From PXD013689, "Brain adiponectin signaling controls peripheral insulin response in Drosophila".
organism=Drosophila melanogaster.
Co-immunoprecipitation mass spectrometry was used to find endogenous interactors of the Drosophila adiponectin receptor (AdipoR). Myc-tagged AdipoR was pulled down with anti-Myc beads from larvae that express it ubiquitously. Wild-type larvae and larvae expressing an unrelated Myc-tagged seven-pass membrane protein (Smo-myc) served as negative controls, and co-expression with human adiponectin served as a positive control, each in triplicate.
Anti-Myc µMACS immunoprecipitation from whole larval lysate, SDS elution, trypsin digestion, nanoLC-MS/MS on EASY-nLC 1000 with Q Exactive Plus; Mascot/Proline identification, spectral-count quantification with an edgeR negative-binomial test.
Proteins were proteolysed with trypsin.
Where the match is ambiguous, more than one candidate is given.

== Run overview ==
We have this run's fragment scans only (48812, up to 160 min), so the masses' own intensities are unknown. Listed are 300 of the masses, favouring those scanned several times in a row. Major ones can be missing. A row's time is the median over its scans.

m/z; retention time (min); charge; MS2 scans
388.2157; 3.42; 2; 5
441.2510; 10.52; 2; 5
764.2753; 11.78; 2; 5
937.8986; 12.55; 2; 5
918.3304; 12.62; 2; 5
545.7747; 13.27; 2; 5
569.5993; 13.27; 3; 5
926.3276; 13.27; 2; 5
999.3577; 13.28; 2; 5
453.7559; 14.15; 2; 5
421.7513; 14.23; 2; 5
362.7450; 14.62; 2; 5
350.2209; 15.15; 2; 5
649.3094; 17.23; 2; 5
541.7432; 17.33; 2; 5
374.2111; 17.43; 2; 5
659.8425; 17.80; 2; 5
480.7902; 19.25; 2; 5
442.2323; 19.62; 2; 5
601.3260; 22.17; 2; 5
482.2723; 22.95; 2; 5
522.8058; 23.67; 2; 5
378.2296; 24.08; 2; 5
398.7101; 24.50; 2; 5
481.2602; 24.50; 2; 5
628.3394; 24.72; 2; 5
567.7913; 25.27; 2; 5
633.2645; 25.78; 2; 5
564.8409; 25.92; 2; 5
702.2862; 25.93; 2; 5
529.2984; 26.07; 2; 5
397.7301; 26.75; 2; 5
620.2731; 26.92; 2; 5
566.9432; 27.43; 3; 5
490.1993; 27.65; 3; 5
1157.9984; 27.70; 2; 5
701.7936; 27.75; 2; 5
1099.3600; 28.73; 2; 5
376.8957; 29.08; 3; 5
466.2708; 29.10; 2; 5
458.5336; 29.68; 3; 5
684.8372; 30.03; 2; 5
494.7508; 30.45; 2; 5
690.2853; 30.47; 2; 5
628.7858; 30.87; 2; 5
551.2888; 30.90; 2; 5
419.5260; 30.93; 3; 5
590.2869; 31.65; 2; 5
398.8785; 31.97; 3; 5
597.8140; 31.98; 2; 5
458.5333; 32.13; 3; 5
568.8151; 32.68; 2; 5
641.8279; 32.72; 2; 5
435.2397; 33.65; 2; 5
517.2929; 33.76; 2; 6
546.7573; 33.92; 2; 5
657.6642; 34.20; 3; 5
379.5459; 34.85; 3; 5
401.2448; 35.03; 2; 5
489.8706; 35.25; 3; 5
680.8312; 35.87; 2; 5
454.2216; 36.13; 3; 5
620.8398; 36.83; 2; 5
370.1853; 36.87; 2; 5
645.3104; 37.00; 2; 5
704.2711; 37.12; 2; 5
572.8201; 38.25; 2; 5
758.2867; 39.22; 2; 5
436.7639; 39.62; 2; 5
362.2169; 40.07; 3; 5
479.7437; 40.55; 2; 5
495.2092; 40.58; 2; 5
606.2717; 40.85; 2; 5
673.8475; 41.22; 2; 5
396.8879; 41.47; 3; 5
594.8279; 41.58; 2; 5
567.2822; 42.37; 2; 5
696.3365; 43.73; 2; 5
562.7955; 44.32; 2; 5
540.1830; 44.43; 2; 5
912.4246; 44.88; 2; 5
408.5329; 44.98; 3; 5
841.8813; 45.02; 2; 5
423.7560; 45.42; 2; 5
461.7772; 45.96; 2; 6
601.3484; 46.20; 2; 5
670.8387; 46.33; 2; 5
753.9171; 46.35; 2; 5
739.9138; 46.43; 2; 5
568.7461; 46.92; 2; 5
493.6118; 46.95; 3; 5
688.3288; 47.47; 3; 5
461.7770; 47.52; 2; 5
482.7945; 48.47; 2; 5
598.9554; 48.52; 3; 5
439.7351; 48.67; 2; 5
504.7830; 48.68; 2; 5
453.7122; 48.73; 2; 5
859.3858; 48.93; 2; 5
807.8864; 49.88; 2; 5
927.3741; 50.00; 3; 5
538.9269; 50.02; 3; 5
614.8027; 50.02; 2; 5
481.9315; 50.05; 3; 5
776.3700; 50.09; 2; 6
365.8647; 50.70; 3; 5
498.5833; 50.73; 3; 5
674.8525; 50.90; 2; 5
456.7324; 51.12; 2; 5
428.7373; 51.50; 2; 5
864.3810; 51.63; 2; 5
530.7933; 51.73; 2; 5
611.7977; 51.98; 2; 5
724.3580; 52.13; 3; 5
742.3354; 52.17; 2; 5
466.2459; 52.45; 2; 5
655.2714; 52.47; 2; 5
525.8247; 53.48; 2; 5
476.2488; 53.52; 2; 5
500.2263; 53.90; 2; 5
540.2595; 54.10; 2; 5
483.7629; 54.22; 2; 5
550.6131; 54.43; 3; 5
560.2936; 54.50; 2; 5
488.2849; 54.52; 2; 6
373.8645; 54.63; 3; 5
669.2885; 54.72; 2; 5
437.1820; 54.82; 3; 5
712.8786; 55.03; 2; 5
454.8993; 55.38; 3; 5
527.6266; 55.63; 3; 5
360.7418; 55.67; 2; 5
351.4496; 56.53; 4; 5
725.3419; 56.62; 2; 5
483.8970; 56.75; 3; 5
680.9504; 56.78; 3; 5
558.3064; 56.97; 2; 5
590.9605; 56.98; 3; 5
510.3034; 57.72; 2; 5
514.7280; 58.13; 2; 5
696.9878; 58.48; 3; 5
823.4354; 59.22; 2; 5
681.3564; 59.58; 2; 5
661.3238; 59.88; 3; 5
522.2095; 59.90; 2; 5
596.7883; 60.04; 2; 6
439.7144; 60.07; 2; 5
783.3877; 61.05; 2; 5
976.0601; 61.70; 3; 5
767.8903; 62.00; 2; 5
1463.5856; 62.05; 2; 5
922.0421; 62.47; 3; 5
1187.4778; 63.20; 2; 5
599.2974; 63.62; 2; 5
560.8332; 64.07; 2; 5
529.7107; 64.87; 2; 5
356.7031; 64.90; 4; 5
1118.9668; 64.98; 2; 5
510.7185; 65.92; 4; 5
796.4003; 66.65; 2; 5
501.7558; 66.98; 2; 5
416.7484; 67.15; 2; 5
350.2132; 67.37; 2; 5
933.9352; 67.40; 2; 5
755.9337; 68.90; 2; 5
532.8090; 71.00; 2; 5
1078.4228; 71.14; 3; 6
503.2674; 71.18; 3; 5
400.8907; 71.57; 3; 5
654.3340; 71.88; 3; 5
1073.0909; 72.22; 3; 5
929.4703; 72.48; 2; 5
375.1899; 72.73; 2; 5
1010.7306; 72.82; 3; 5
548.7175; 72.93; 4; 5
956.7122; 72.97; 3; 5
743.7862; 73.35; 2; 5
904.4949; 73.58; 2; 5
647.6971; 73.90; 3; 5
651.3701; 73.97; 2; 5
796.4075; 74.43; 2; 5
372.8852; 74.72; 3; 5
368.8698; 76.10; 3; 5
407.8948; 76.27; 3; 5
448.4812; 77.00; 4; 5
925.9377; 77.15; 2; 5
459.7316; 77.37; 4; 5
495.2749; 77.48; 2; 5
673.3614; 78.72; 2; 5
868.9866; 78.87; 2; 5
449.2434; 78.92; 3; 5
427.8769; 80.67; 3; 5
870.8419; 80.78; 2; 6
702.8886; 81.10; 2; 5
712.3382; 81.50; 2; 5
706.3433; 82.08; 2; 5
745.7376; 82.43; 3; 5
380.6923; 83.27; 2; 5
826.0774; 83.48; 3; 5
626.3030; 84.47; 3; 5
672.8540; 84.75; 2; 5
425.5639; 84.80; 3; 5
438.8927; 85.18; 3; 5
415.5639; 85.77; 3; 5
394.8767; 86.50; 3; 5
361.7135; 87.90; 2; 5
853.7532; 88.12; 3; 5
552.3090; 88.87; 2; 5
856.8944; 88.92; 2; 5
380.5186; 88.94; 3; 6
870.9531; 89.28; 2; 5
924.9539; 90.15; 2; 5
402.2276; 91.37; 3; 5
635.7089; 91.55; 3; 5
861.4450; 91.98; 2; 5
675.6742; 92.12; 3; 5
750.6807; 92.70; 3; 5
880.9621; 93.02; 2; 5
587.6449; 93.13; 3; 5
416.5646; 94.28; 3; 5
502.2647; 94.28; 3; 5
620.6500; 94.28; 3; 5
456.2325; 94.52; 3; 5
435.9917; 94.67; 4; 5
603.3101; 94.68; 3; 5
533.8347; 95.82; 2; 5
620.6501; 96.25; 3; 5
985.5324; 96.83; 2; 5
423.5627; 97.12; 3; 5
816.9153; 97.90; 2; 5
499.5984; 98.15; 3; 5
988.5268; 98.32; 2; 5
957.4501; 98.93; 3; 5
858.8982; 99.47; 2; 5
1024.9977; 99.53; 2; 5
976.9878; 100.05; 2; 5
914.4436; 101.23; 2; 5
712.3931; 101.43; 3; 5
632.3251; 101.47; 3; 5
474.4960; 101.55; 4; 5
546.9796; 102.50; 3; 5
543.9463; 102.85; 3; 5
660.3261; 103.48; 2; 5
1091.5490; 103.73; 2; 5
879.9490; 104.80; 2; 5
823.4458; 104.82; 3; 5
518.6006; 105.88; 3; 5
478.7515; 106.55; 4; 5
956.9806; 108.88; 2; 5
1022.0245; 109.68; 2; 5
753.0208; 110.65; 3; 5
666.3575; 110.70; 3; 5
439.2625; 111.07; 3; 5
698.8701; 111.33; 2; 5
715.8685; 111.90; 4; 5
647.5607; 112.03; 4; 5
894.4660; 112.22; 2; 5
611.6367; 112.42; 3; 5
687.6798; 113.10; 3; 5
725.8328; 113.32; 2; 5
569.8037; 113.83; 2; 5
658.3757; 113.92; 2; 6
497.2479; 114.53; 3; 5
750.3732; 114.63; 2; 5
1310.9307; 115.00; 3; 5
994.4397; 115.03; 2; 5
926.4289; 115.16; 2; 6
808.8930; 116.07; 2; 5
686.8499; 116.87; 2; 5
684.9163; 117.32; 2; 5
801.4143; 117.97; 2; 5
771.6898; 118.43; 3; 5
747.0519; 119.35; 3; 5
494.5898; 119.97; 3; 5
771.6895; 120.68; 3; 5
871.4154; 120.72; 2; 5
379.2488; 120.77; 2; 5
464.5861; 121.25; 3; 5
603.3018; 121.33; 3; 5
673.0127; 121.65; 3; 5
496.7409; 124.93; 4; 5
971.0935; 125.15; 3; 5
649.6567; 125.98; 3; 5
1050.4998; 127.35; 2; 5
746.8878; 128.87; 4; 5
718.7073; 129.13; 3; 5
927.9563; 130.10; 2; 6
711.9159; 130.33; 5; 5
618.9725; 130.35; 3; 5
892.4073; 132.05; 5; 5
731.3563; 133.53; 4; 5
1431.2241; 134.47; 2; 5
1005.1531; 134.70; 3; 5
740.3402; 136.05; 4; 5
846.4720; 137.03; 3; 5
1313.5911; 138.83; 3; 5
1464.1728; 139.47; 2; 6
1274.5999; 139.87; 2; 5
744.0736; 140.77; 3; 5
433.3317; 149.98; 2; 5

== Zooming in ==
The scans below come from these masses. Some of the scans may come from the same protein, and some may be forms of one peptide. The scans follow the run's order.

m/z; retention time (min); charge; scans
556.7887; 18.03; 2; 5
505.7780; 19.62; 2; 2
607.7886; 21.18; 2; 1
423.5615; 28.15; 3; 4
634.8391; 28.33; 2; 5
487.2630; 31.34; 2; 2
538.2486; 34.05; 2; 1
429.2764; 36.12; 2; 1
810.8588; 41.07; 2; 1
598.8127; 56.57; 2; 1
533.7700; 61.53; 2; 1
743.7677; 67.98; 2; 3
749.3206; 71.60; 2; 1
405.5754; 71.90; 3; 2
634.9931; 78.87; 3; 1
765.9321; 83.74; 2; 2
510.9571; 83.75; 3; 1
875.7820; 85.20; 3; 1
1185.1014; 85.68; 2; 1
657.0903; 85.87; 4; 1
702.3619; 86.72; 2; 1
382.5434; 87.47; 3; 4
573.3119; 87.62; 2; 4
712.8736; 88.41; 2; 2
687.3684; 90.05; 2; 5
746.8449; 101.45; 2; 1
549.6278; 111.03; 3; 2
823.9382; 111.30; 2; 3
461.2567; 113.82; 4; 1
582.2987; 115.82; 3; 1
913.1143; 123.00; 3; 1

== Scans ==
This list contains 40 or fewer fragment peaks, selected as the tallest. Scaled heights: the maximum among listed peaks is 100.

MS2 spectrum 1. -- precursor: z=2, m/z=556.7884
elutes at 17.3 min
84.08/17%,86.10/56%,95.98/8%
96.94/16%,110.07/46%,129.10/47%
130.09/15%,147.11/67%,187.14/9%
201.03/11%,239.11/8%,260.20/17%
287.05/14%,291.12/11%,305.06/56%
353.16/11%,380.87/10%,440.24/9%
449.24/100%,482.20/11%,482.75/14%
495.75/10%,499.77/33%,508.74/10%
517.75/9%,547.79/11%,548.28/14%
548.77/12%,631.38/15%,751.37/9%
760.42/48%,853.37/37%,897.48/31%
Ions assigned:
- 449.24: y8^2
- 147.11: y1
- 86.10: Imm-L/I
- 760.42: y7
- 129.10: y1-H2O
- 110.07: Imm-H
- 853.37: b8
- 499.77: y9^2
- 897.48: y8
- 260.20: y2
- 84.08: Imm-K-NH3
- 631.38: y6
- 130.09: y1-NH3
- 482.20: b4
- 353.16: b3
- 440.24: y8-H2O^2
- 239.11: internal-TH
Plausible peptides:
1) NTHETAQAIK, probability 99%
From: Large ribosomal subunit protein uL22 (RpL17, Q9W3W8)

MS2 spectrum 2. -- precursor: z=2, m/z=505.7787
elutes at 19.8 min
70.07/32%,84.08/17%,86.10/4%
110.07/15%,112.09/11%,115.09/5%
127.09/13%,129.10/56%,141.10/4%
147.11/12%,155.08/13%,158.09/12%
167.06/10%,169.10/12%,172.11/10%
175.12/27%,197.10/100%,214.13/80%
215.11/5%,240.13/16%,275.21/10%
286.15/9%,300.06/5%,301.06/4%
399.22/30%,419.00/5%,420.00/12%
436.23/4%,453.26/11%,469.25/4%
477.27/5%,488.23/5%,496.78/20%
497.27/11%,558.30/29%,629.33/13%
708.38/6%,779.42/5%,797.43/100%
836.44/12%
Ions assigned:
- 197.10: b2-NH3
- 797.43: y9
- 214.13: b2
- 70.07: Imm-P
- 399.22: y9^2
- 558.30: y6
- 175.12: y1
- 496.78: precursor-H2O^2
- 240.13: internal-PAA
- 629.33: y7
- 836.44: b10
- 158.09: y1-NH3
- 169.10: internal-PA
- 453.26: b5
- 112.09: Imm-R-NH3
- 497.27: precursor-NH3^2
- 286.15: y3-NH3
- 708.38: b8
- 215.11: y2-NH3
- 779.42: b9
- 477.27: y10^2
- 436.23: b5-NH3
- 141.10: internal-PA-CO
Plausible peptides:
1) GRPAAPASAGR, probability 99%
From: Protein DEK (Dek, Q8T0D3)

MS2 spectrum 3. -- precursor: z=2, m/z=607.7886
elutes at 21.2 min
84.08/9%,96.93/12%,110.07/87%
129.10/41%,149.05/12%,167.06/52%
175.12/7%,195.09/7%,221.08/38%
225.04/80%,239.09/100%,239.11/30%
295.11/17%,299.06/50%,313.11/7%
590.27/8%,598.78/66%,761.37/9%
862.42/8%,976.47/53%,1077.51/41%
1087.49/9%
Ions assigned:
- 110.07: Imm-H
- 598.78: precursor-H2O^2
- 976.47: y8
- 1077.51: y9
- 239.11: b2
- 761.37: y6
- 862.42: y7
- 175.12: y1
Plausible peptides:
1) HTNTGQC[+57.0215]LQR, probability 99%
From: Polypeptide N-acetylgalactosaminyltransferase 5 (Pgant5, Q6WV17)

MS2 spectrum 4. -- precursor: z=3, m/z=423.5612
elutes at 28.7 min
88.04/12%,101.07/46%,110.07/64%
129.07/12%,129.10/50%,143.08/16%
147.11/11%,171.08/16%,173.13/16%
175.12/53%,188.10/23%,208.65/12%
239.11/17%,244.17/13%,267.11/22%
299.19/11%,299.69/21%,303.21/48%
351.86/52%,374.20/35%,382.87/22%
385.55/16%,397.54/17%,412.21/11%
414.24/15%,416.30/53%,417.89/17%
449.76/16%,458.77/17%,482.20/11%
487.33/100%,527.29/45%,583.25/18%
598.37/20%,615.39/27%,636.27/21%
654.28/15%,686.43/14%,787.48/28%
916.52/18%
Against scan 1, the neutral mass is about 156.10 Da heavier. The peaks in common include scan 1's b4. Shifted by that mass, divided by the ion's charge: that scan's y1 to 303.21 (y2 here), y2 to 416.30 (y3 here), y6 to 787.48 (y7 here), y7 to 916.52 (y8 here), y8^2 to 527.29 (y9^2 here).
Ions assigned:
- 487.33: y4
- 110.07: Imm-H
- 175.12: y1
- 416.30: y3
- 351.86: y9^3
- 303.21: y2
- 101.07: Imm-Q
- 527.29: y9^2
- 787.48: y7
- 615.39: y5
- 188.10: a2
- 267.11: internal-HE
- 636.27: b6-H2O
- 299.69: y5-NH3^2
- 598.37: y5-NH3
- 916.52: y8
- 583.25: b5
- 458.77: y8^2
- 239.11: internal-TH
- 417.89: precursor-NH3^3
- 449.76: y8-H2O^2
- 385.55: y10^3
- 654.28: b6
- 686.43: y6
- 244.17: y4^2
- 208.65: y3^2
- 482.20: b4
Plausible peptides:
1) NTHETAQAIKR, probability 99%
From: Large ribosomal subunit protein uL22 (RpL17, Q9W3W8)

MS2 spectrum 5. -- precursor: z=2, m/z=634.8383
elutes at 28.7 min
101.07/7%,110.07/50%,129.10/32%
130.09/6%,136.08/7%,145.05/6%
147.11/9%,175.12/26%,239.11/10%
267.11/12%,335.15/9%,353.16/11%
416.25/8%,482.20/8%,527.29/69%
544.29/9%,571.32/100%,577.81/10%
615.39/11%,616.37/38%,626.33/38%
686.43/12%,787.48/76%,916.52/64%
The same neutral mass as scan 4, at another charge and at about the same time. Shared peaks include scan 4's b4, y1, y5, y6, y7, y8 and y9^2.
Ions assigned:
- 787.48: y7
- 527.29: y9^2
- 916.52: y8
- 110.07: Imm-H
- 626.33: precursor-NH3^2
- 175.12: y1
- 686.43: y6
- 267.11: internal-HE
- 353.16: b3
- 615.39: y5
- 577.81: y10^2
- 239.11: internal-TH
- 335.15: b3-H2O
- 482.20: b4
- 101.07: Imm-Q
Plausible peptides:
1) NTHETAQAIKR, probability 99%
From: Large ribosomal subunit protein uL22 (RpL17, Q9W3W8)

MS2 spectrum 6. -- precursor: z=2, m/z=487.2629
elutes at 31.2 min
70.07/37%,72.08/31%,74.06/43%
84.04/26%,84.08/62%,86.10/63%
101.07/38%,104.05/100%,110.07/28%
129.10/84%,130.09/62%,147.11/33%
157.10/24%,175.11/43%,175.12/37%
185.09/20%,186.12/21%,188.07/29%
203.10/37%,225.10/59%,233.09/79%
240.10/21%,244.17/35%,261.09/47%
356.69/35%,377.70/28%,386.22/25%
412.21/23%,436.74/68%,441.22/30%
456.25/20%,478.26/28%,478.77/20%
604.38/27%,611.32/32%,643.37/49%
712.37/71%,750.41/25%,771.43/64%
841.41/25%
Ions assigned:
- 129.10: y1-H2O
- 436.74: y7^2
- 771.43: y6
- 84.08: Imm-K-NH3
- 130.09: y1-NH3
- 643.37: y5
- 74.06: a1
- 175.11: a2
- 101.07: Imm-Q
- 70.07: Imm-P
- 203.10: b2
- 244.17: y2
- 147.11: y1
- 377.70: y6-NH3^2
- 478.26: precursor-H2O^2
- 84.04: Imm-Q-NH3
- 386.22: y6^2
- 185.09: b2-H2O
Plausible peptides:
1) TTQGRWPK, probability 99%
From: Large ribosomal subunit protein uL22 (RpL17, Q9W3W8)
Looks chimeric with: METGLHER/2 at m/z 486.73, with y1 175.12, b2 261.09, y3 441.22, y5 611.32, y6 712.37, y7 841.41

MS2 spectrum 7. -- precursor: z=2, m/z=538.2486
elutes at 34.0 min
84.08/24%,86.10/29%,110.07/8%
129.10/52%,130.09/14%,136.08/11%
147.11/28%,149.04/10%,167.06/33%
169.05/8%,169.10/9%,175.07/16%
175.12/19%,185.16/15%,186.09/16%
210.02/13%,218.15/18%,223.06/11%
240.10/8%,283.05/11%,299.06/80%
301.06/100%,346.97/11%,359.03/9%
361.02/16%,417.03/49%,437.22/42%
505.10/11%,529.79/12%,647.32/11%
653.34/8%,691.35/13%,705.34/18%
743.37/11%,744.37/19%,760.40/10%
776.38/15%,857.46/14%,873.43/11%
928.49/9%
Ions assigned:
- 129.10: y1-H2O
- 437.22: y8^2
- 86.10: Imm-L/I
- 147.11: y1
- 84.08: Imm-K-NH3
- 705.34: y6
- 175.07: a2
- 776.38: y7
- 130.09: y1-NH3
- 873.43: y8
Plausible peptides:
1) DSPANSDLEK, probability 90%
From: Large ribosomal subunit protein P2 (RpLP2, P05389)

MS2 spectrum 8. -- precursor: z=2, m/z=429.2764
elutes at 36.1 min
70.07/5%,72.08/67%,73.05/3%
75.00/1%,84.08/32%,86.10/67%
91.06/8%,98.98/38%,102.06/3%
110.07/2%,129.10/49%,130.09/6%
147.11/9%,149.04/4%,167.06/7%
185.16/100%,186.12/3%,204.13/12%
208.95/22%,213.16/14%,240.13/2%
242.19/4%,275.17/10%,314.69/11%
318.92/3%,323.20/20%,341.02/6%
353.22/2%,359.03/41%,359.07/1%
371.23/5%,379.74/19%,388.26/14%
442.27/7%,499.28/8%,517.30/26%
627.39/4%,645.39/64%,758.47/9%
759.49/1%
Ions assigned:
- 185.16: a2
- 86.10: Imm-L/I
- 72.08: Imm-V
- 645.39: y6
- 129.10: y1-H2O
- 84.08: Imm-K-NH3
- 517.30: y5
- 323.20: y6^2
- 379.74: y7^2
- 213.16: b2
- 388.26: y4
- 204.13: y2
- 314.69: y6-NH3^2
- 275.17: y3
- 147.11: y1
- 758.47: y7
- 499.28: y5-H2O
- 442.27: internal-KELA
- 130.09: y1-NH3
- 371.23: y4-NH3
- 242.19: internal-IK
- 627.39: y6-H2O
- 186.12: y2-H2O
- 102.06: Imm-E
Plausible peptides:
1) VIKELAGK, probability 99%
From: Large ribosomal subunit protein P2 (RpLP2, P05389)

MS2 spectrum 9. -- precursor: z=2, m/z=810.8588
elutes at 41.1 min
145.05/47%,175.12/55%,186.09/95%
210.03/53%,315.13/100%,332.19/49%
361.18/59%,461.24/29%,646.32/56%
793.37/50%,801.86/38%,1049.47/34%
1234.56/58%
Ions assigned:
- 315.13: b3
- 186.09: b2
- 361.18: y3
- 646.32: y6
- 175.12: y1
- 1049.47: y9
Plausible peptides:
1) NAEANADC[+57.0215]KGLDADR picked at isotope +1, probability 99%
From: Large ribosomal subunit protein uL22 (RpL17, Q9W3W8)

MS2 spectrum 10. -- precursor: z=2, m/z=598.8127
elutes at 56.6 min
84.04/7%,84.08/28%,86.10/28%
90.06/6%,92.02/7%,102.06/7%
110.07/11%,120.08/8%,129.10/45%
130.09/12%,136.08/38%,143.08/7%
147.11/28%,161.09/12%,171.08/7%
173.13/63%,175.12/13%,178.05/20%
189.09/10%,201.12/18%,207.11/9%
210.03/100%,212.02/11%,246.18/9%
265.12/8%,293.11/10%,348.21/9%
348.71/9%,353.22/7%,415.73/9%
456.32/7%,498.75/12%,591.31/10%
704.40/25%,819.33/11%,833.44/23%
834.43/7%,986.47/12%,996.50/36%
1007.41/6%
Ions assigned:
- 173.13: a2
- 129.10: y1-H2O
- 136.08: Imm-Y
- 996.50: y8
- 147.11: y1
- 86.10: Imm-L/I
- 84.08: Imm-K-NH3
- 704.40: y6
- 833.44: y7
- 201.12: b2
- 498.75: y8^2
- 130.09: y1-NH3
- 591.31: y5
- 293.11: internal-YE
- 265.12: internal-YE-CO
- 84.04: Imm-E-H2O
- 102.06: Imm-E
Plausible peptides:
1) SLYELDNSKK, probability 99%
From: N(Alpha)-acetyltransferase 15/16, isoform A (Naa15-16, Q9VWI2)

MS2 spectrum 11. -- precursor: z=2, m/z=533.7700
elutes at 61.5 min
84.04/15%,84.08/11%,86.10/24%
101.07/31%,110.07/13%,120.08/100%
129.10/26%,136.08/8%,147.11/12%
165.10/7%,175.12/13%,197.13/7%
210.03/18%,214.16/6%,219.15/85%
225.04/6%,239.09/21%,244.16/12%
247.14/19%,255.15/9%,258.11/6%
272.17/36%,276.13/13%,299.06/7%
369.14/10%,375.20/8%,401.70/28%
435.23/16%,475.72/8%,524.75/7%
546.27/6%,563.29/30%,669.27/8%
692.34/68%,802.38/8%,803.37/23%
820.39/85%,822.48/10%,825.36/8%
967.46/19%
Ions assigned:
- 120.08: Imm-F
- 820.39: y6
- 219.15: a2
- 692.34: y5
- 272.17: y2
- 101.07: Imm-Q
- 563.29: y4
- 401.70: y6-H2O^2
- 803.37: y6-NH3
- 247.14: b2
- 967.46: y7
- 435.23: y3
- 84.04: Imm-E-H2O
- 175.12: y1
- 255.15: y2-NH3
- 802.38: y6-H2O
- 375.20: b3
- 136.08: Imm-Y
- 475.72: y7-NH3^2
- 546.27: y4-NH3
- 258.11: internal-QE
Plausible peptides:
1) VFQEQYPR, probability 99%
From: N(Alpha)-acetyltransferase 15/16, isoform A (Naa15-16, Q9VWI2)

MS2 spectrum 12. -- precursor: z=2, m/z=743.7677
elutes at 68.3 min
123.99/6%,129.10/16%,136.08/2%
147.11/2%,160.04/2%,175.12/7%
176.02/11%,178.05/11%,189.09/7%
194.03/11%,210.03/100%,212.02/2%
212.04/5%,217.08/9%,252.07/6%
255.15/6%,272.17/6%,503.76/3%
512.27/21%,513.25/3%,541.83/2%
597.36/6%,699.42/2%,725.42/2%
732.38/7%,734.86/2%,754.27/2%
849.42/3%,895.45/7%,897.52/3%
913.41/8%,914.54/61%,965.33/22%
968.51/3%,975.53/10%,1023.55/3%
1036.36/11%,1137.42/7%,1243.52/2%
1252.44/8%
Ions assigned: no assignments
Plausible peptides: unassigned

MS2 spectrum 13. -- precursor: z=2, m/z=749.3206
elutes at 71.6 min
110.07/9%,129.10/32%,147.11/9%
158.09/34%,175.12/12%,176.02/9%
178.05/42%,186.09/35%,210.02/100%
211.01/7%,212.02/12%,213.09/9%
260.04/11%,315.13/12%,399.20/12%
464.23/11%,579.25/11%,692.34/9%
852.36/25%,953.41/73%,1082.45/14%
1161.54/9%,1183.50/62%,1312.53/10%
Ions assigned:
- 953.41: y8
- 1183.50: y10
- 186.09: b2
- 158.09: a2
- 852.36: y7
- 1082.45: y9
- 315.13: b3
- 175.12: y1
- 579.25: y5
- 464.23: y4
- 1312.53: y11
- 692.34: y6
Plausible peptides:
1) NAETETC[+57.0215]LDTMGR, probability 99%
From: Polypeptide N-acetylgalactosaminyltransferase 5 (Pgant5, Q6WV17)

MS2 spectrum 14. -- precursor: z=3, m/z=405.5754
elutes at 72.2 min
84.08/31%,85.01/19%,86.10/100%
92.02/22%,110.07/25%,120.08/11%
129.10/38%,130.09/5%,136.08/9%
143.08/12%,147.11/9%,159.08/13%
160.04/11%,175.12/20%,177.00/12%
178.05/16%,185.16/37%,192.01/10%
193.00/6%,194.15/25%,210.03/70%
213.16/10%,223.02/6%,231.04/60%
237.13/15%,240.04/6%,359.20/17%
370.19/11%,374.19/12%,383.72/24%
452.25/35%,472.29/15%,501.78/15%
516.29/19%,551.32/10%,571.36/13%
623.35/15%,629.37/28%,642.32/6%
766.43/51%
Ions assigned:
- 86.10: Imm-L/I
- 766.43: y6
- 185.16: a2
- 452.25: y7^2
- 629.37: y5
- 110.07: Imm-H
- 383.72: y6^2
- 175.12: y1
- 516.29: y4
- 501.78: y8^2
- 237.13: internal-VH
- 374.19: internal-VHH
- 551.32: y9^2
- 213.16: b2
Plausible peptides:
1) LVVHHIQVNR, probability 99%
From: Large ribosomal subunit protein uL22 (RpL17, Q9W3W8)

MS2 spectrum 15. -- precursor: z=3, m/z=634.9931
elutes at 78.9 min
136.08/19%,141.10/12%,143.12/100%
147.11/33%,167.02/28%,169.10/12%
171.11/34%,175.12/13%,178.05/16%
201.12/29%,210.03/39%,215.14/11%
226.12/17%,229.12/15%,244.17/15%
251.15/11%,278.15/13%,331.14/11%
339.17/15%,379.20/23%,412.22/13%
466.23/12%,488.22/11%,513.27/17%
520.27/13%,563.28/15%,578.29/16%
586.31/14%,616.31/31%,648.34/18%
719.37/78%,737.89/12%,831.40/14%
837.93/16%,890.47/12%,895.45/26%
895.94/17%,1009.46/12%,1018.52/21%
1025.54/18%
Ions assigned:
- 147.11: y1
- 201.12: a2
- 895.45: y16^2
- 837.93: y15^2
- 244.17: y2
- 229.12: b2
- 737.89: y13^2
Plausible peptides:
1) LDAEDKIKDATDESKPK, probability 75%
2) none of these, probability 25%
From: Protein DEK (Dek, Q8T0D3), if the peptide is right

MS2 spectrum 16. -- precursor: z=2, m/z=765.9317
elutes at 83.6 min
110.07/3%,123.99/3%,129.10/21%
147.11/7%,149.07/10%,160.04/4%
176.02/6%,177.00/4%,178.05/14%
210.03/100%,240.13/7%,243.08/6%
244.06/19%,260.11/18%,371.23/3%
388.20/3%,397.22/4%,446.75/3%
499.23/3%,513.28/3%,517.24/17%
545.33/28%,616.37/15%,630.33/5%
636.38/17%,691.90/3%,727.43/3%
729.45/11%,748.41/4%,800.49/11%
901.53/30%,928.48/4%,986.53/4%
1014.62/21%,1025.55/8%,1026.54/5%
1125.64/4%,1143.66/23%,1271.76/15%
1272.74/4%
Ions assigned:
- 901.53: y9
- 545.33: y5
- 1143.66: y11
- 1014.62: y10
- 129.10: y1-H2O
- 260.11: b2
- 636.38: y12^2
- 517.24: b4
- 616.37: y6
- 1271.76: y12
- 800.49: y8
- 729.45: y7
- 147.11: y1
- 243.08: b2-NH3
- 630.33: b5
- 986.53: b9
- 1125.64: y11-H2O
- 499.23: b4-H2O
- 371.23: internal-KEI
- 691.90: y13-NH3^2
- 388.20: b3
Plausible peptides:
1) MQKEITALAPSTIK, probability 99%
From: Actin-87E (Act87E, P10981) (or a close relative)

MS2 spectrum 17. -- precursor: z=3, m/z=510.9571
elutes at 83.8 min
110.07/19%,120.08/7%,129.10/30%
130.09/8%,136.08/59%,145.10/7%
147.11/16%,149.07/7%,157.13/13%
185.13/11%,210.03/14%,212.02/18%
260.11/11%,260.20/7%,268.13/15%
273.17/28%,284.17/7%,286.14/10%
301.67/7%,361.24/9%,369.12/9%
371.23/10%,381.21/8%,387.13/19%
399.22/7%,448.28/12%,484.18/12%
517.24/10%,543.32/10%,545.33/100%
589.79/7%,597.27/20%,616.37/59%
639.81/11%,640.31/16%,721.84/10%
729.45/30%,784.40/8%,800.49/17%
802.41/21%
The same neutral mass as scan 16, in a different charge state and at about the same time. The peaks in common include that scan's b2, b4, y1, y5, y6, y7 and y8.
Ions assigned:
- 545.33: y5
- 616.37: y6
- 129.10: y1-H2O
- 729.45: y7
- 273.17: y5^2
- 802.41: b7
- 800.49: y8
- 147.11: y1
- 268.13: internal-PST-H2O
- 157.13: internal-AL-CO
- 448.28: y4
- 185.13: internal-AL
- 260.11: b2
- 517.24: b4
- 286.14: internal-PST
- 371.23: internal-KEI
- 361.24: y3
- 130.09: y1-NH3
- 784.40: b7-H2O
- 399.22: internal-PSTI
- 260.20: y2
Plausible peptides:
1) MQKEITALAPSTIK, probability 99%
From: Actin-87E (Act87E, P10981) (or a close relative)

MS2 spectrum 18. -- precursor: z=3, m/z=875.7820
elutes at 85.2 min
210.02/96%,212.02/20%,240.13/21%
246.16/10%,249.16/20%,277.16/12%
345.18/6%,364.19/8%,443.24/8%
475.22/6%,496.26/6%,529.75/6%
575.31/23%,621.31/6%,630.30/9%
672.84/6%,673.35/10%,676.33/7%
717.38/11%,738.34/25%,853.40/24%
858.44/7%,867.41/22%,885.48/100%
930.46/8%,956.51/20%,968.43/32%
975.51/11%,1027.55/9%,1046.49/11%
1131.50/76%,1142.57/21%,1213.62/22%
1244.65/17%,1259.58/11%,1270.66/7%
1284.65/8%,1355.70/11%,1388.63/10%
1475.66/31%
Ions assigned:
- 885.48: y10
- 575.31: y6
- 1213.62: y14
- 240.13: b2-H2O
- 1142.57: y13
- 956.51: y11
- 1355.70: y16
- 717.38: y8
- 975.51: y24^2
- 1027.55: y12
- 443.24: y10^2
- 1284.65: y15
- 676.33: b6
- 1270.66: b14
Plausible peptides:
1) EKLSSMPVGGGGAVAAADAAPAAAAGGDKK, probability 90%
From: Large ribosomal subunit protein P2 (RpLP2, P05389)
Looks chimeric with: YLSEKYDYDVTEAR/2 at m/z 876.41, with y2 246.16, b2 277.16, b3 364.19, y7 853.40, y8 968.43, y9 1131.50, y11 1388.63, y12 1475.66

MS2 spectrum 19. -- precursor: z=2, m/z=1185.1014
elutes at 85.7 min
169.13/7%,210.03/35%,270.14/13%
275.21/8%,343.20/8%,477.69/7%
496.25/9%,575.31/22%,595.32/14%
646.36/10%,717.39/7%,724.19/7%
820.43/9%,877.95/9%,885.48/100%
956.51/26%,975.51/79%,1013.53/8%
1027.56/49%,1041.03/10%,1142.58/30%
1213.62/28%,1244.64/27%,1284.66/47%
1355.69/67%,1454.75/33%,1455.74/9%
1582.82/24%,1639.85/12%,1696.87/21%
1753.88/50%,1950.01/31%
Ions assigned:
- 885.48: y10
- 975.51: y24^2
- 1355.69: y16
- 1753.88: y22
- 1027.56: y12
- 1284.66: y15
- 1454.75: y17
- 1950.01: y24
- 1142.58: y13
- 1213.62: y14
- 956.51: y11
- 1582.82: y19
- 575.31: y6
- 1696.87: y21
- 270.14: b3-H2O
- 1639.85: y20
- 646.36: y7
- 1041.03: y25^2
- 820.43: y20^2
- 1013.53: b12
- 275.21: y2
- 717.39: y8
Plausible peptides:
1) LSSMPVGGGGAVAAADAAPAAAAGGDKK picked at isotope +1, probability 99%
From: Large ribosomal subunit protein P2 (RpLP2, P05389)

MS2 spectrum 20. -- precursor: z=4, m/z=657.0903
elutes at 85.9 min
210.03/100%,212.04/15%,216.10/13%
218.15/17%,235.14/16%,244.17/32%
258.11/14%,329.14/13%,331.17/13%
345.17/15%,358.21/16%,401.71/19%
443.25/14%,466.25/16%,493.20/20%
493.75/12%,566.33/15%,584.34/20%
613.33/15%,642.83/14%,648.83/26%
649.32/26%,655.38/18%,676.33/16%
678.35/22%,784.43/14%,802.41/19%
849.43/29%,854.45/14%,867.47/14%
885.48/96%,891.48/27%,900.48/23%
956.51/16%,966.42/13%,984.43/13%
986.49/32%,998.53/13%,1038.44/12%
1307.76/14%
Same neutral mass as scan 18, at another charge. The peaks in common include that scan's b6, y10, y10^2 and y11.
Ions assigned:
- 885.48: y10
- 986.49: b10
- 678.35: y16^2
- 956.51: y11
- 676.33: b6
- 642.83: y15^2
- 854.45: b8-H2O
- 867.47: y10-H2O
- 443.25: y10^2
- 258.11: internal-AAD
- 329.14: internal-AAAD
- 493.75: b10^2
Plausible peptides:
1) EKLSSMPVGGGGAVAAADAAPAAAAGGDKK, probability 60%
2) none of these, probability 40%
From: Large ribosomal subunit protein P2 (RpLP2, P05389), if the peptide is right

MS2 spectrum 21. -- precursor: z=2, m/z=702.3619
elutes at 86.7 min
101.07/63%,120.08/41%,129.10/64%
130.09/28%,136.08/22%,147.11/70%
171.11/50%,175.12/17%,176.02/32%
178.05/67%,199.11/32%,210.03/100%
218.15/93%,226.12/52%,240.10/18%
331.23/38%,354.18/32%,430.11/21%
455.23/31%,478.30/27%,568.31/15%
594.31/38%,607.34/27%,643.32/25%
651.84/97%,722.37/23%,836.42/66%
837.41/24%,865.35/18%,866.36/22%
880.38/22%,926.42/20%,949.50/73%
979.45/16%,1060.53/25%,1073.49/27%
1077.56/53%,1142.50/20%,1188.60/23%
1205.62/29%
Ions assigned:
- 651.84: y11^2
- 218.15: y2
- 949.50: y8
- 147.11: y1
- 836.42: y7
- 129.10: y1-H2O
- 101.07: Imm-Q
- 1077.56: y9
- 226.12: internal-PQ
- 171.11: a2
- 120.08: Imm-F
- 594.31: y10-H2O^2
- 331.23: y3
- 199.11: b2
- 354.18: internal-PQQ
- 455.23: b4
- 1205.62: y10
- 130.09: y1-NH3
- 1073.49: b9
- 607.34: y5
- 478.30: y4
- 643.32: y11-NH3^2
- 1060.53: y9-NH3
- 722.37: y6
- 926.42: b8
- 568.31: b5
Plausible peptides:
1) TPQQLNDEFIAK, probability 99%
From: N(Alpha)-acetyltransferase 15/16, isoform A (Naa15-16, Q9VWI2)

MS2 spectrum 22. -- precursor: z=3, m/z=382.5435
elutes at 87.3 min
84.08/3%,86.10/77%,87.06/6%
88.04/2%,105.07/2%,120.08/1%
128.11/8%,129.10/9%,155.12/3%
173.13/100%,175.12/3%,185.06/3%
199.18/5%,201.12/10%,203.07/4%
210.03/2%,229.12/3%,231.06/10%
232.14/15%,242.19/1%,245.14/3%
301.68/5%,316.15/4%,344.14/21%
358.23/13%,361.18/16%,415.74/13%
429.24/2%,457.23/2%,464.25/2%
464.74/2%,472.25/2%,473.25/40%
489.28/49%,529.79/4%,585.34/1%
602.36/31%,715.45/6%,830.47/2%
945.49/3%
Ions assigned:
- 173.13: a2
- 86.10: Imm-L/I
- 489.28: y4
- 473.25: y8^2
- 602.36: y5
- 344.14: internal-IDD
- 361.18: y3
- 232.14: y2
- 358.23: y6^2
- 415.74: y7^2
- 201.12: b2
- 231.06: internal-DD
- 715.45: y6
- 301.68: y5^2
- 316.15: b3
- 203.07: internal-DD-CO
- 529.79: y9^2
- 84.08: Imm-K-NH3
- 945.49: y8
- 245.14: y4^2
- 229.12: internal-ID
- 175.12: y1
- 464.25: y8-H2O^2
- 464.74: y8-NH3^2
- 457.23: internal-IDDL
- 830.47: y7
- 472.25: y4-NH3
- 88.04: Imm-D
- 242.19: internal-IK
- 585.34: y5-NH3
Plausible peptides:
1) SIDDLIKEGR, probability 99%
From: Large ribosomal subunit protein P2 (RpLP2, P05389)

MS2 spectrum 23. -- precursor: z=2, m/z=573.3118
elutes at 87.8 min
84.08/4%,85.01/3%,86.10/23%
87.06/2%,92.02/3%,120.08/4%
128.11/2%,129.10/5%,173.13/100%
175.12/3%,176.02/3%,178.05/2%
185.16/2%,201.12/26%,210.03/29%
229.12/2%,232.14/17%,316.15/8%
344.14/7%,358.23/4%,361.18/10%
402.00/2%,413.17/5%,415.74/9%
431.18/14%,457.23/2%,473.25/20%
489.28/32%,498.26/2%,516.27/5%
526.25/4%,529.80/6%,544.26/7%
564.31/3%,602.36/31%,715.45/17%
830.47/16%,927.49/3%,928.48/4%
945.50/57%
The same neutral mass as scan 22, in a different charge state. The peaks in common include scan 22's y5, y6, y6^2, y7, y7^2, y8, y8^2 and y9^2.
Ions assigned:
- 173.13: a2
- 945.50: y8
- 489.28: y4
- 602.36: y5
- 201.12: b2
- 86.10: Imm-L/I
- 473.25: y8^2
- 232.14: y2
- 715.45: y6
- 830.47: y7
- 431.18: b4
- 361.18: y3
- 415.74: y7^2
- 316.15: b3
- 344.14: internal-IDD
- 544.26: b5
- 529.80: y9^2
- 413.17: b4-H2O
- 516.27: a5
- 526.25: b5-H2O
- 358.23: y6^2
- 84.08: Imm-K-NH3
- 927.49: y8-H2O
- 564.31: precursor-H2O^2
- 175.12: y1
- 229.12: internal-ID
- 457.23: internal-IDDL
Plausible peptides:
1) SIDDLIKEGR, probability 99%
From: Large ribosomal subunit protein P2 (RpLP2, P05389)

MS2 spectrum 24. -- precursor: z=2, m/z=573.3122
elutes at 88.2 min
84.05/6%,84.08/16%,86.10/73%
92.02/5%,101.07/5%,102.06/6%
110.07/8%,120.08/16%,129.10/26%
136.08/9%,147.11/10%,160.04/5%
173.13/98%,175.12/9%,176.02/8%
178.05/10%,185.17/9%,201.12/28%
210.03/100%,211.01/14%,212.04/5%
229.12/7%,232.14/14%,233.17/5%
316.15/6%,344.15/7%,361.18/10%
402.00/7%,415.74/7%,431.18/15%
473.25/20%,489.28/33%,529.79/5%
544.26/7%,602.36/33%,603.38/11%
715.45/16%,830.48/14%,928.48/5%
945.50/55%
The same precursor as scan 23 and at about the same time. Shared peaks include that scan's y4, y5, y6, y7, y7^2, y8, y8^2 and y9^2.
Ions assigned:
- 173.13: a2
- 86.10: Imm-L/I
- 945.50: y8
- 602.36: y5
- 489.28: y4
- 201.12: b2
- 473.25: y8^2
- 84.08: Imm-K-NH3
- 715.45: y6
- 431.18: b4
- 830.48: y7
- 232.14: y2
- 361.18: y3
- 175.12: y1
- 544.26: b5
- 415.74: y7^2
- 229.12: internal-ID
- 344.15: internal-IDD
- 316.15: b3
- 84.05: Imm-E-H2O
- 102.06: Imm-E
- 529.79: y9^2
Plausible peptides:
1) SIDDLIKEGR, probability 99%
From: Large ribosomal subunit protein P2 (RpLP2, P05389)

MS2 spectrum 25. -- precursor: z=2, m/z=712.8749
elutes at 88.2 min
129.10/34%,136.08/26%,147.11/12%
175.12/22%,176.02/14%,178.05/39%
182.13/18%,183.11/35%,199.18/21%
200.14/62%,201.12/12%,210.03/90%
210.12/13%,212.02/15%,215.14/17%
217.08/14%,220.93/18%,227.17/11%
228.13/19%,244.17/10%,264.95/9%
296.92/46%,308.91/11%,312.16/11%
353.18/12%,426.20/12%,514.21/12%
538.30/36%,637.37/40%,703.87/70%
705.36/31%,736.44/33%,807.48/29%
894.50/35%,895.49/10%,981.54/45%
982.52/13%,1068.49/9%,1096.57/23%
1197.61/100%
Ions assigned:
- 1197.61: y11
- 703.87: precursor-H2O^2
- 200.14: a2
- 981.54: y9
- 637.37: y5
- 538.30: y4
- 894.50: y8
- 183.11: internal-VT-H2O
- 736.44: y6
- 807.48: y7
- 136.08: Imm-Y
- 1096.57: y10
- 175.12: y1
- 228.13: b2
- 217.08: internal-TD
- 210.12: b2-H2O
- 426.20: b4-H2O
- 514.21: b5-NH3
- 201.12: internal-VT
- 312.16: b3-NH3
Plausible peptides:
1) QVTDSSAVVSIYR, probability 99%
From: N(Alpha)-acetyltransferase 15/16, isoform A (Naa15-16, Q9VWI2)

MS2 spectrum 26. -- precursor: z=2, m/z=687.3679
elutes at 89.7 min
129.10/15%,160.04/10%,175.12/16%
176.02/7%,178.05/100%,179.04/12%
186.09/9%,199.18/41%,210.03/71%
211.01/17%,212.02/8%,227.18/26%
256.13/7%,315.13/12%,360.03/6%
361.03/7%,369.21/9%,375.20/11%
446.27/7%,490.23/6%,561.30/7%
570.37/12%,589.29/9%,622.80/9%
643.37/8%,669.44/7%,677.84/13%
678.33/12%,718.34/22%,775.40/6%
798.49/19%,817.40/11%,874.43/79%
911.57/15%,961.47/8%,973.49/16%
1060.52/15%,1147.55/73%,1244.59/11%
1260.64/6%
Ions assigned:
- 874.43: y8
- 1147.55: y11
- 199.18: a2
- 227.18: b2
- 718.34: y6
- 973.49: y9
- 175.12: y1
- 1060.52: y10
- 375.20: y3
- 817.40: y7
- 589.29: y5
- 1260.64: y12
- 490.23: y4
Plausible peptides:
1) ILSSVGVEVDAER, probability 99%
From: Large ribosomal subunit protein P2 (RpLP2, P05389)
Looks chimeric with: ANEFIEVGKPLR/2 at m/z 686.88, with b2 186.09, b3 315.13, y5 570.37, y6 669.44, y7 798.49, y8 911.57

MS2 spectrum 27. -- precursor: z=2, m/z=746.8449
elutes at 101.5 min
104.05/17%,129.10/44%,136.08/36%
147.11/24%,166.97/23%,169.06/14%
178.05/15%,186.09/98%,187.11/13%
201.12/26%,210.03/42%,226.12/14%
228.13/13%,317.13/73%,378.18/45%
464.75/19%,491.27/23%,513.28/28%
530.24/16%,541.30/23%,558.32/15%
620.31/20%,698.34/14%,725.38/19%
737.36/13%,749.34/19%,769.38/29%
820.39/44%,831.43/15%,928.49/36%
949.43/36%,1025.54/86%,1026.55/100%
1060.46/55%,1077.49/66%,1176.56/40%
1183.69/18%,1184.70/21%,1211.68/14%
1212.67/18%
Ions assigned:
- 186.09: b2
- 317.13: b3
- 1077.49: y9
- 1060.46: y9-NH3
- 378.18: y3
- 129.10: y1-H2O
- 820.39: y7
- 1176.56: y10
- 949.43: y8
- 201.12: y2-NH3
- 147.11: y1
- 491.27: y4
- 620.31: y5
- 749.34: y6
- 104.05: Imm-M
- 530.24: y9-H2O^2
- 169.06: b2-NH3
- 228.13: internal-VQ
Plausible peptides:
1) ANMVQEAEEIC[+57.0215]AK, probability 99%
From: N(Alpha)-acetyltransferase 15/16, isoform A (Naa15-16, Q9VWI2)

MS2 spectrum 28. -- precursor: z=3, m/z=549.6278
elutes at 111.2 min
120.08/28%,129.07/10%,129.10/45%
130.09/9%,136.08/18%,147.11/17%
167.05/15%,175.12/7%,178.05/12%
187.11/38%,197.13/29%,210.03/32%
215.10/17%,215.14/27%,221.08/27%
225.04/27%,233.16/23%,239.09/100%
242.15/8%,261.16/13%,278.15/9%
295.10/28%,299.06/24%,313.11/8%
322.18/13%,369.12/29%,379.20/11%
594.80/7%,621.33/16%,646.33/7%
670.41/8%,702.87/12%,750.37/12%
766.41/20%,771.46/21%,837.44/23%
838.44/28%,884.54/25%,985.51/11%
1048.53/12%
Ions assigned:
- 129.10: y1-H2O
- 215.14: a2
- 766.41: b7-H2O
- 147.11: y1
- 621.33: y5
- 1048.53: y9
- 750.37: y6
- 702.87: y12^2
- 379.20: y3
- 130.09: y1-NH3
- 278.15: y2
- 646.33: y11^2
Plausible peptides:
1) EILDKANLEEITMK, probability 99%
From: Protein DEK (Dek, Q8T0D3)

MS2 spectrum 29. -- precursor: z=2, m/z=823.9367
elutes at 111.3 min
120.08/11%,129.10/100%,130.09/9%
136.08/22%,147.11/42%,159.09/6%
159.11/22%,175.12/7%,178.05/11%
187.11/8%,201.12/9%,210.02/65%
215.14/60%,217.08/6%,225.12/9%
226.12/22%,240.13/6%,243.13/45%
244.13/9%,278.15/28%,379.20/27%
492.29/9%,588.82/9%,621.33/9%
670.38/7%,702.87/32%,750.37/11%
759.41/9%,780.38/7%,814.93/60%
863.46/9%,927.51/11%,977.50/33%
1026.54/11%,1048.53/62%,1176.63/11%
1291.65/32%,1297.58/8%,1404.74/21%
Same neutral mass as scan 28, at another charge and at about the same time. The peaks in common include that scan's y1, y2, y3, y5, y6, y9 and y12^2.
Ions assigned:
- 129.10: y1-H2O
- 1048.53: y9
- 215.14: a2
- 814.93: precursor-H2O^2
- 243.13: b2
- 147.11: y1
- 977.50: y8
- 702.87: y12^2
- 1291.65: y11
- 278.15: y2
- 379.20: y3
- 1404.74: y12
- 750.37: y6
- 1176.63: y10
- 1026.54: b9
- 588.82: y10^2
- 244.13: internal-DK
- 759.41: y13^2
- 621.33: y5
- 863.46: y7
- 225.12: b2-H2O
- 130.09: y1-NH3
- 492.29: y4
- 670.38: b6
Plausible peptides:
1) EILDKANLEEITMK, probability 99%
From: Protein DEK (Dek, Q8T0D3)

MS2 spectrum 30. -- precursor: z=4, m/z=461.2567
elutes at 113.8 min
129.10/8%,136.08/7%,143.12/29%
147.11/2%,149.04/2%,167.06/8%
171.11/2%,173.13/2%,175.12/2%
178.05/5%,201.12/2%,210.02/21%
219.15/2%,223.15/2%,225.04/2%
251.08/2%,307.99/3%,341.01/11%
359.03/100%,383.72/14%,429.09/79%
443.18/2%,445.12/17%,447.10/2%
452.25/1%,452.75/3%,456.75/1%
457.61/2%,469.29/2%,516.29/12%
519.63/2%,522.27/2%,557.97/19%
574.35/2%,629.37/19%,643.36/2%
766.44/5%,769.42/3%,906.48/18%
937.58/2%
Compared with scan 14, this peptide measures about 627.29 Da heavier. Recurring here: that scan's y1, y4, y5, y6, y6^2 and y7^2.
Ions assigned:
- 143.12: a2
- 557.97: y14^3
- 629.37: y5
- 383.72: y6^2
- 516.29: y4
- 766.44: y6
- 519.63: y13^3
- 175.12: y1
- 171.11: b2
- 457.61: y11^3
- 452.25: y7^2
- 456.75: precursor-H2O^4
Plausible peptides:
1) GLDADRLVVHHIQVNR, probability 99%
From: Large ribosomal subunit protein uL22 (RpL17, Q9W3W8)

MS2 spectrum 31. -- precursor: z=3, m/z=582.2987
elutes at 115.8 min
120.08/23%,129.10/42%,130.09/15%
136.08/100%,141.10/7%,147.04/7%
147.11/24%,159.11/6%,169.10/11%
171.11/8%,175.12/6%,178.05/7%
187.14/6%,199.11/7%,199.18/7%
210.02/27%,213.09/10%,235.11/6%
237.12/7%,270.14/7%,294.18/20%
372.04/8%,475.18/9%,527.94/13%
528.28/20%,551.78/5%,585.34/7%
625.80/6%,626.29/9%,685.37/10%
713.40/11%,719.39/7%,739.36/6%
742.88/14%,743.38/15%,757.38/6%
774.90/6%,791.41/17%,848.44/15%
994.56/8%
Ions assigned:
- 136.08: Imm-Y
- 129.10: y1-H2O
- 147.11: y1
- 120.08: Imm-F
- 528.28: y13^3 iso1
- 791.41: y13^2
- 743.38: y12^2 iso1
- 130.09: y1-NH3
- 742.88: y12^2
- 527.94: y13^3
- 685.37: y11^2
- 475.18: internal-PDFD
- 994.56: y8
Plausible peptides:
1) YPDFDLTDKKDFIK, probability 90%
From: Protein DEK (Dek, Q8T0D3)

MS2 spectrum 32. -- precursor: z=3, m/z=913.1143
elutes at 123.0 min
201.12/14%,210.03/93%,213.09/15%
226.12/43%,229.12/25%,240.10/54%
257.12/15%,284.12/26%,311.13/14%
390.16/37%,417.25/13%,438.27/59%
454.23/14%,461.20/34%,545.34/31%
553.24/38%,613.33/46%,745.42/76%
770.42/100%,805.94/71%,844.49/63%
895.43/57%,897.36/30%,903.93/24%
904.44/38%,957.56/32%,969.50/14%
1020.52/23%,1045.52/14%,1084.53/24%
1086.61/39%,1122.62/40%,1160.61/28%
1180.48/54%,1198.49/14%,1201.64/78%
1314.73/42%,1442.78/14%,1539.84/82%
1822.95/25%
Ions assigned:
- 770.42: y13^2
- 1539.84: y13
- 1201.64: y10
- 745.42: y6
- 805.94: y14^2
- 844.49: y7
- 240.10: b2-NH3
- 1180.48: b11-H2O
- 226.12: internal-PQ
- 1314.73: y11
- 1086.61: y9
- 553.24: b5-NH3
- 957.56: y8
- 545.34: y4
- 897.36: b8-H2O
- 284.12: internal-PDA
- 1822.95: y16
- 229.12: internal-LD
- 1084.53: y19^2
- 257.12: b2
- 213.09: internal-DP
- 454.23: internal-PQLD
- 1198.49: b11
- 969.50: y17^2
- 311.13: b3-NH3
- 1442.78: y12
- 201.12: internal-LD-CO
- 417.25: y3
Plausible peptides:
1) QQANQETDPDAPQLDELVAEKLER, probability 99%
From: N(Alpha)-acetyltransferase 15/16, isoform A (Naa15-16, Q9VWI2)

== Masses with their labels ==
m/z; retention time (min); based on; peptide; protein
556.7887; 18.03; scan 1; NTHETAQAIK; RpL17
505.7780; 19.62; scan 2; GRPAAPASAGR; Dek
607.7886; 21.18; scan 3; HTNTGQC[+57.0215]LQR; Pgant5
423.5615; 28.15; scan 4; NTHETAQAIKR; RpL17
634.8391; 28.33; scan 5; NTHETAQAIKR; RpL17
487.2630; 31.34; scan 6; TTQGRWPK; RpL17
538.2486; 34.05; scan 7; DSPANSDLEK; RpLP2
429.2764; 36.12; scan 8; VIKELAGK; RpLP2
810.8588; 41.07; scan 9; NAEANADC[+57.0215]KGLDADR picked at isotope +1; RpL17
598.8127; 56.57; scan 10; SLYELDNSKK; Naa15-16
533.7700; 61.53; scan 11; VFQEQYPR; Naa15-16
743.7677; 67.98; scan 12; unknown; -
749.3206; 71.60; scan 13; NAETETC[+57.0215]LDTMGR; Pgant5
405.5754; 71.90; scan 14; LVVHHIQVNR; RpL17
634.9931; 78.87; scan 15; LDAEDKIKDATDESKPK (uncertain); Dek, if the peptide is right
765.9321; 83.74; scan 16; MQKEITALAPSTIK; Act87E (or a close relative)
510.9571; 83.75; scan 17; MQKEITALAPSTIK; Act87E (or a close relative)
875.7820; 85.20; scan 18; EKLSSMPVGGGGAVAAADAAPAAAAGGDKK; RpLP2
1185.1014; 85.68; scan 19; LSSMPVGGGGAVAAADAAPAAAAGGDKK picked at isotope +1; RpLP2
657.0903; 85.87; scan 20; EKLSSMPVGGGGAVAAADAAPAAAAGGDKK (uncertain); RpLP2, if the peptide is right
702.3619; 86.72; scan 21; TPQQLNDEFIAK; Naa15-16
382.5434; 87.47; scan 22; SIDDLIKEGR; RpLP2
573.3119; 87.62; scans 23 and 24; SIDDLIKEGR; RpLP2
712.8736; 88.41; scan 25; QVTDSSAVVSIYR; Naa15-16
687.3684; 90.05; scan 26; ILSSVGVEVDAER; RpLP2
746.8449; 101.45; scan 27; ANMVQEAEEIC[+57.0215]AK; Naa15-16
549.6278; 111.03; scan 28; EILDKANLEEITMK; Dek
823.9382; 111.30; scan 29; EILDKANLEEITMK; Dek
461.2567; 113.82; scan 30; GLDADRLVVHHIQVNR; RpL17
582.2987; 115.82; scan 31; YPDFDLTDKKDFIK; Dek
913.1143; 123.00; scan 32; QQANQETDPDAPQLDELVAEKLER; Naa15-16

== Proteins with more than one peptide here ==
- Scans 1, 4, 5, 6, 9, 14 and 30: 6 peptides of Large ribosomal subunit protein uL22 (RpL17, Q9W3W8). These scans cover residues 28-38, 78-85 and 97-121 of its 186 residues.
- Scans 2, 28, 29 and 31: 3 peptides of Protein DEK (Dek, Q8T0D3). These scans cover residues 495-505, 624-637 and 647-660 of its 669 residues. Scan 15 may belong here too.
- Scans 3 and 13: 2 peptides of Polypeptide N-acetylgalactosaminyltransferase 5 (Pgant5, Q6WV17). These scans cover residues 507-519 and 588-597 of its 630 residues.
- Scans 7, 8, 18, 19, 22, 23, 24 and 26: 6 peptides of Large ribosomal subunit protein P2 (RpLP2, P05389). These scans cover residues 16-38 and 42-89 of its 113 residues. Scan 20 may belong here too.
- Scans 10, 11, 21, 25, 27 and 32: 6 peptides of N(Alpha)-acetyltransferase 15/16, isoform A (Naa15-16, Q9VWI2). These scans cover residues 269-289, 458-470, 631-654, 753-764 and 778-787 of its 890 residues.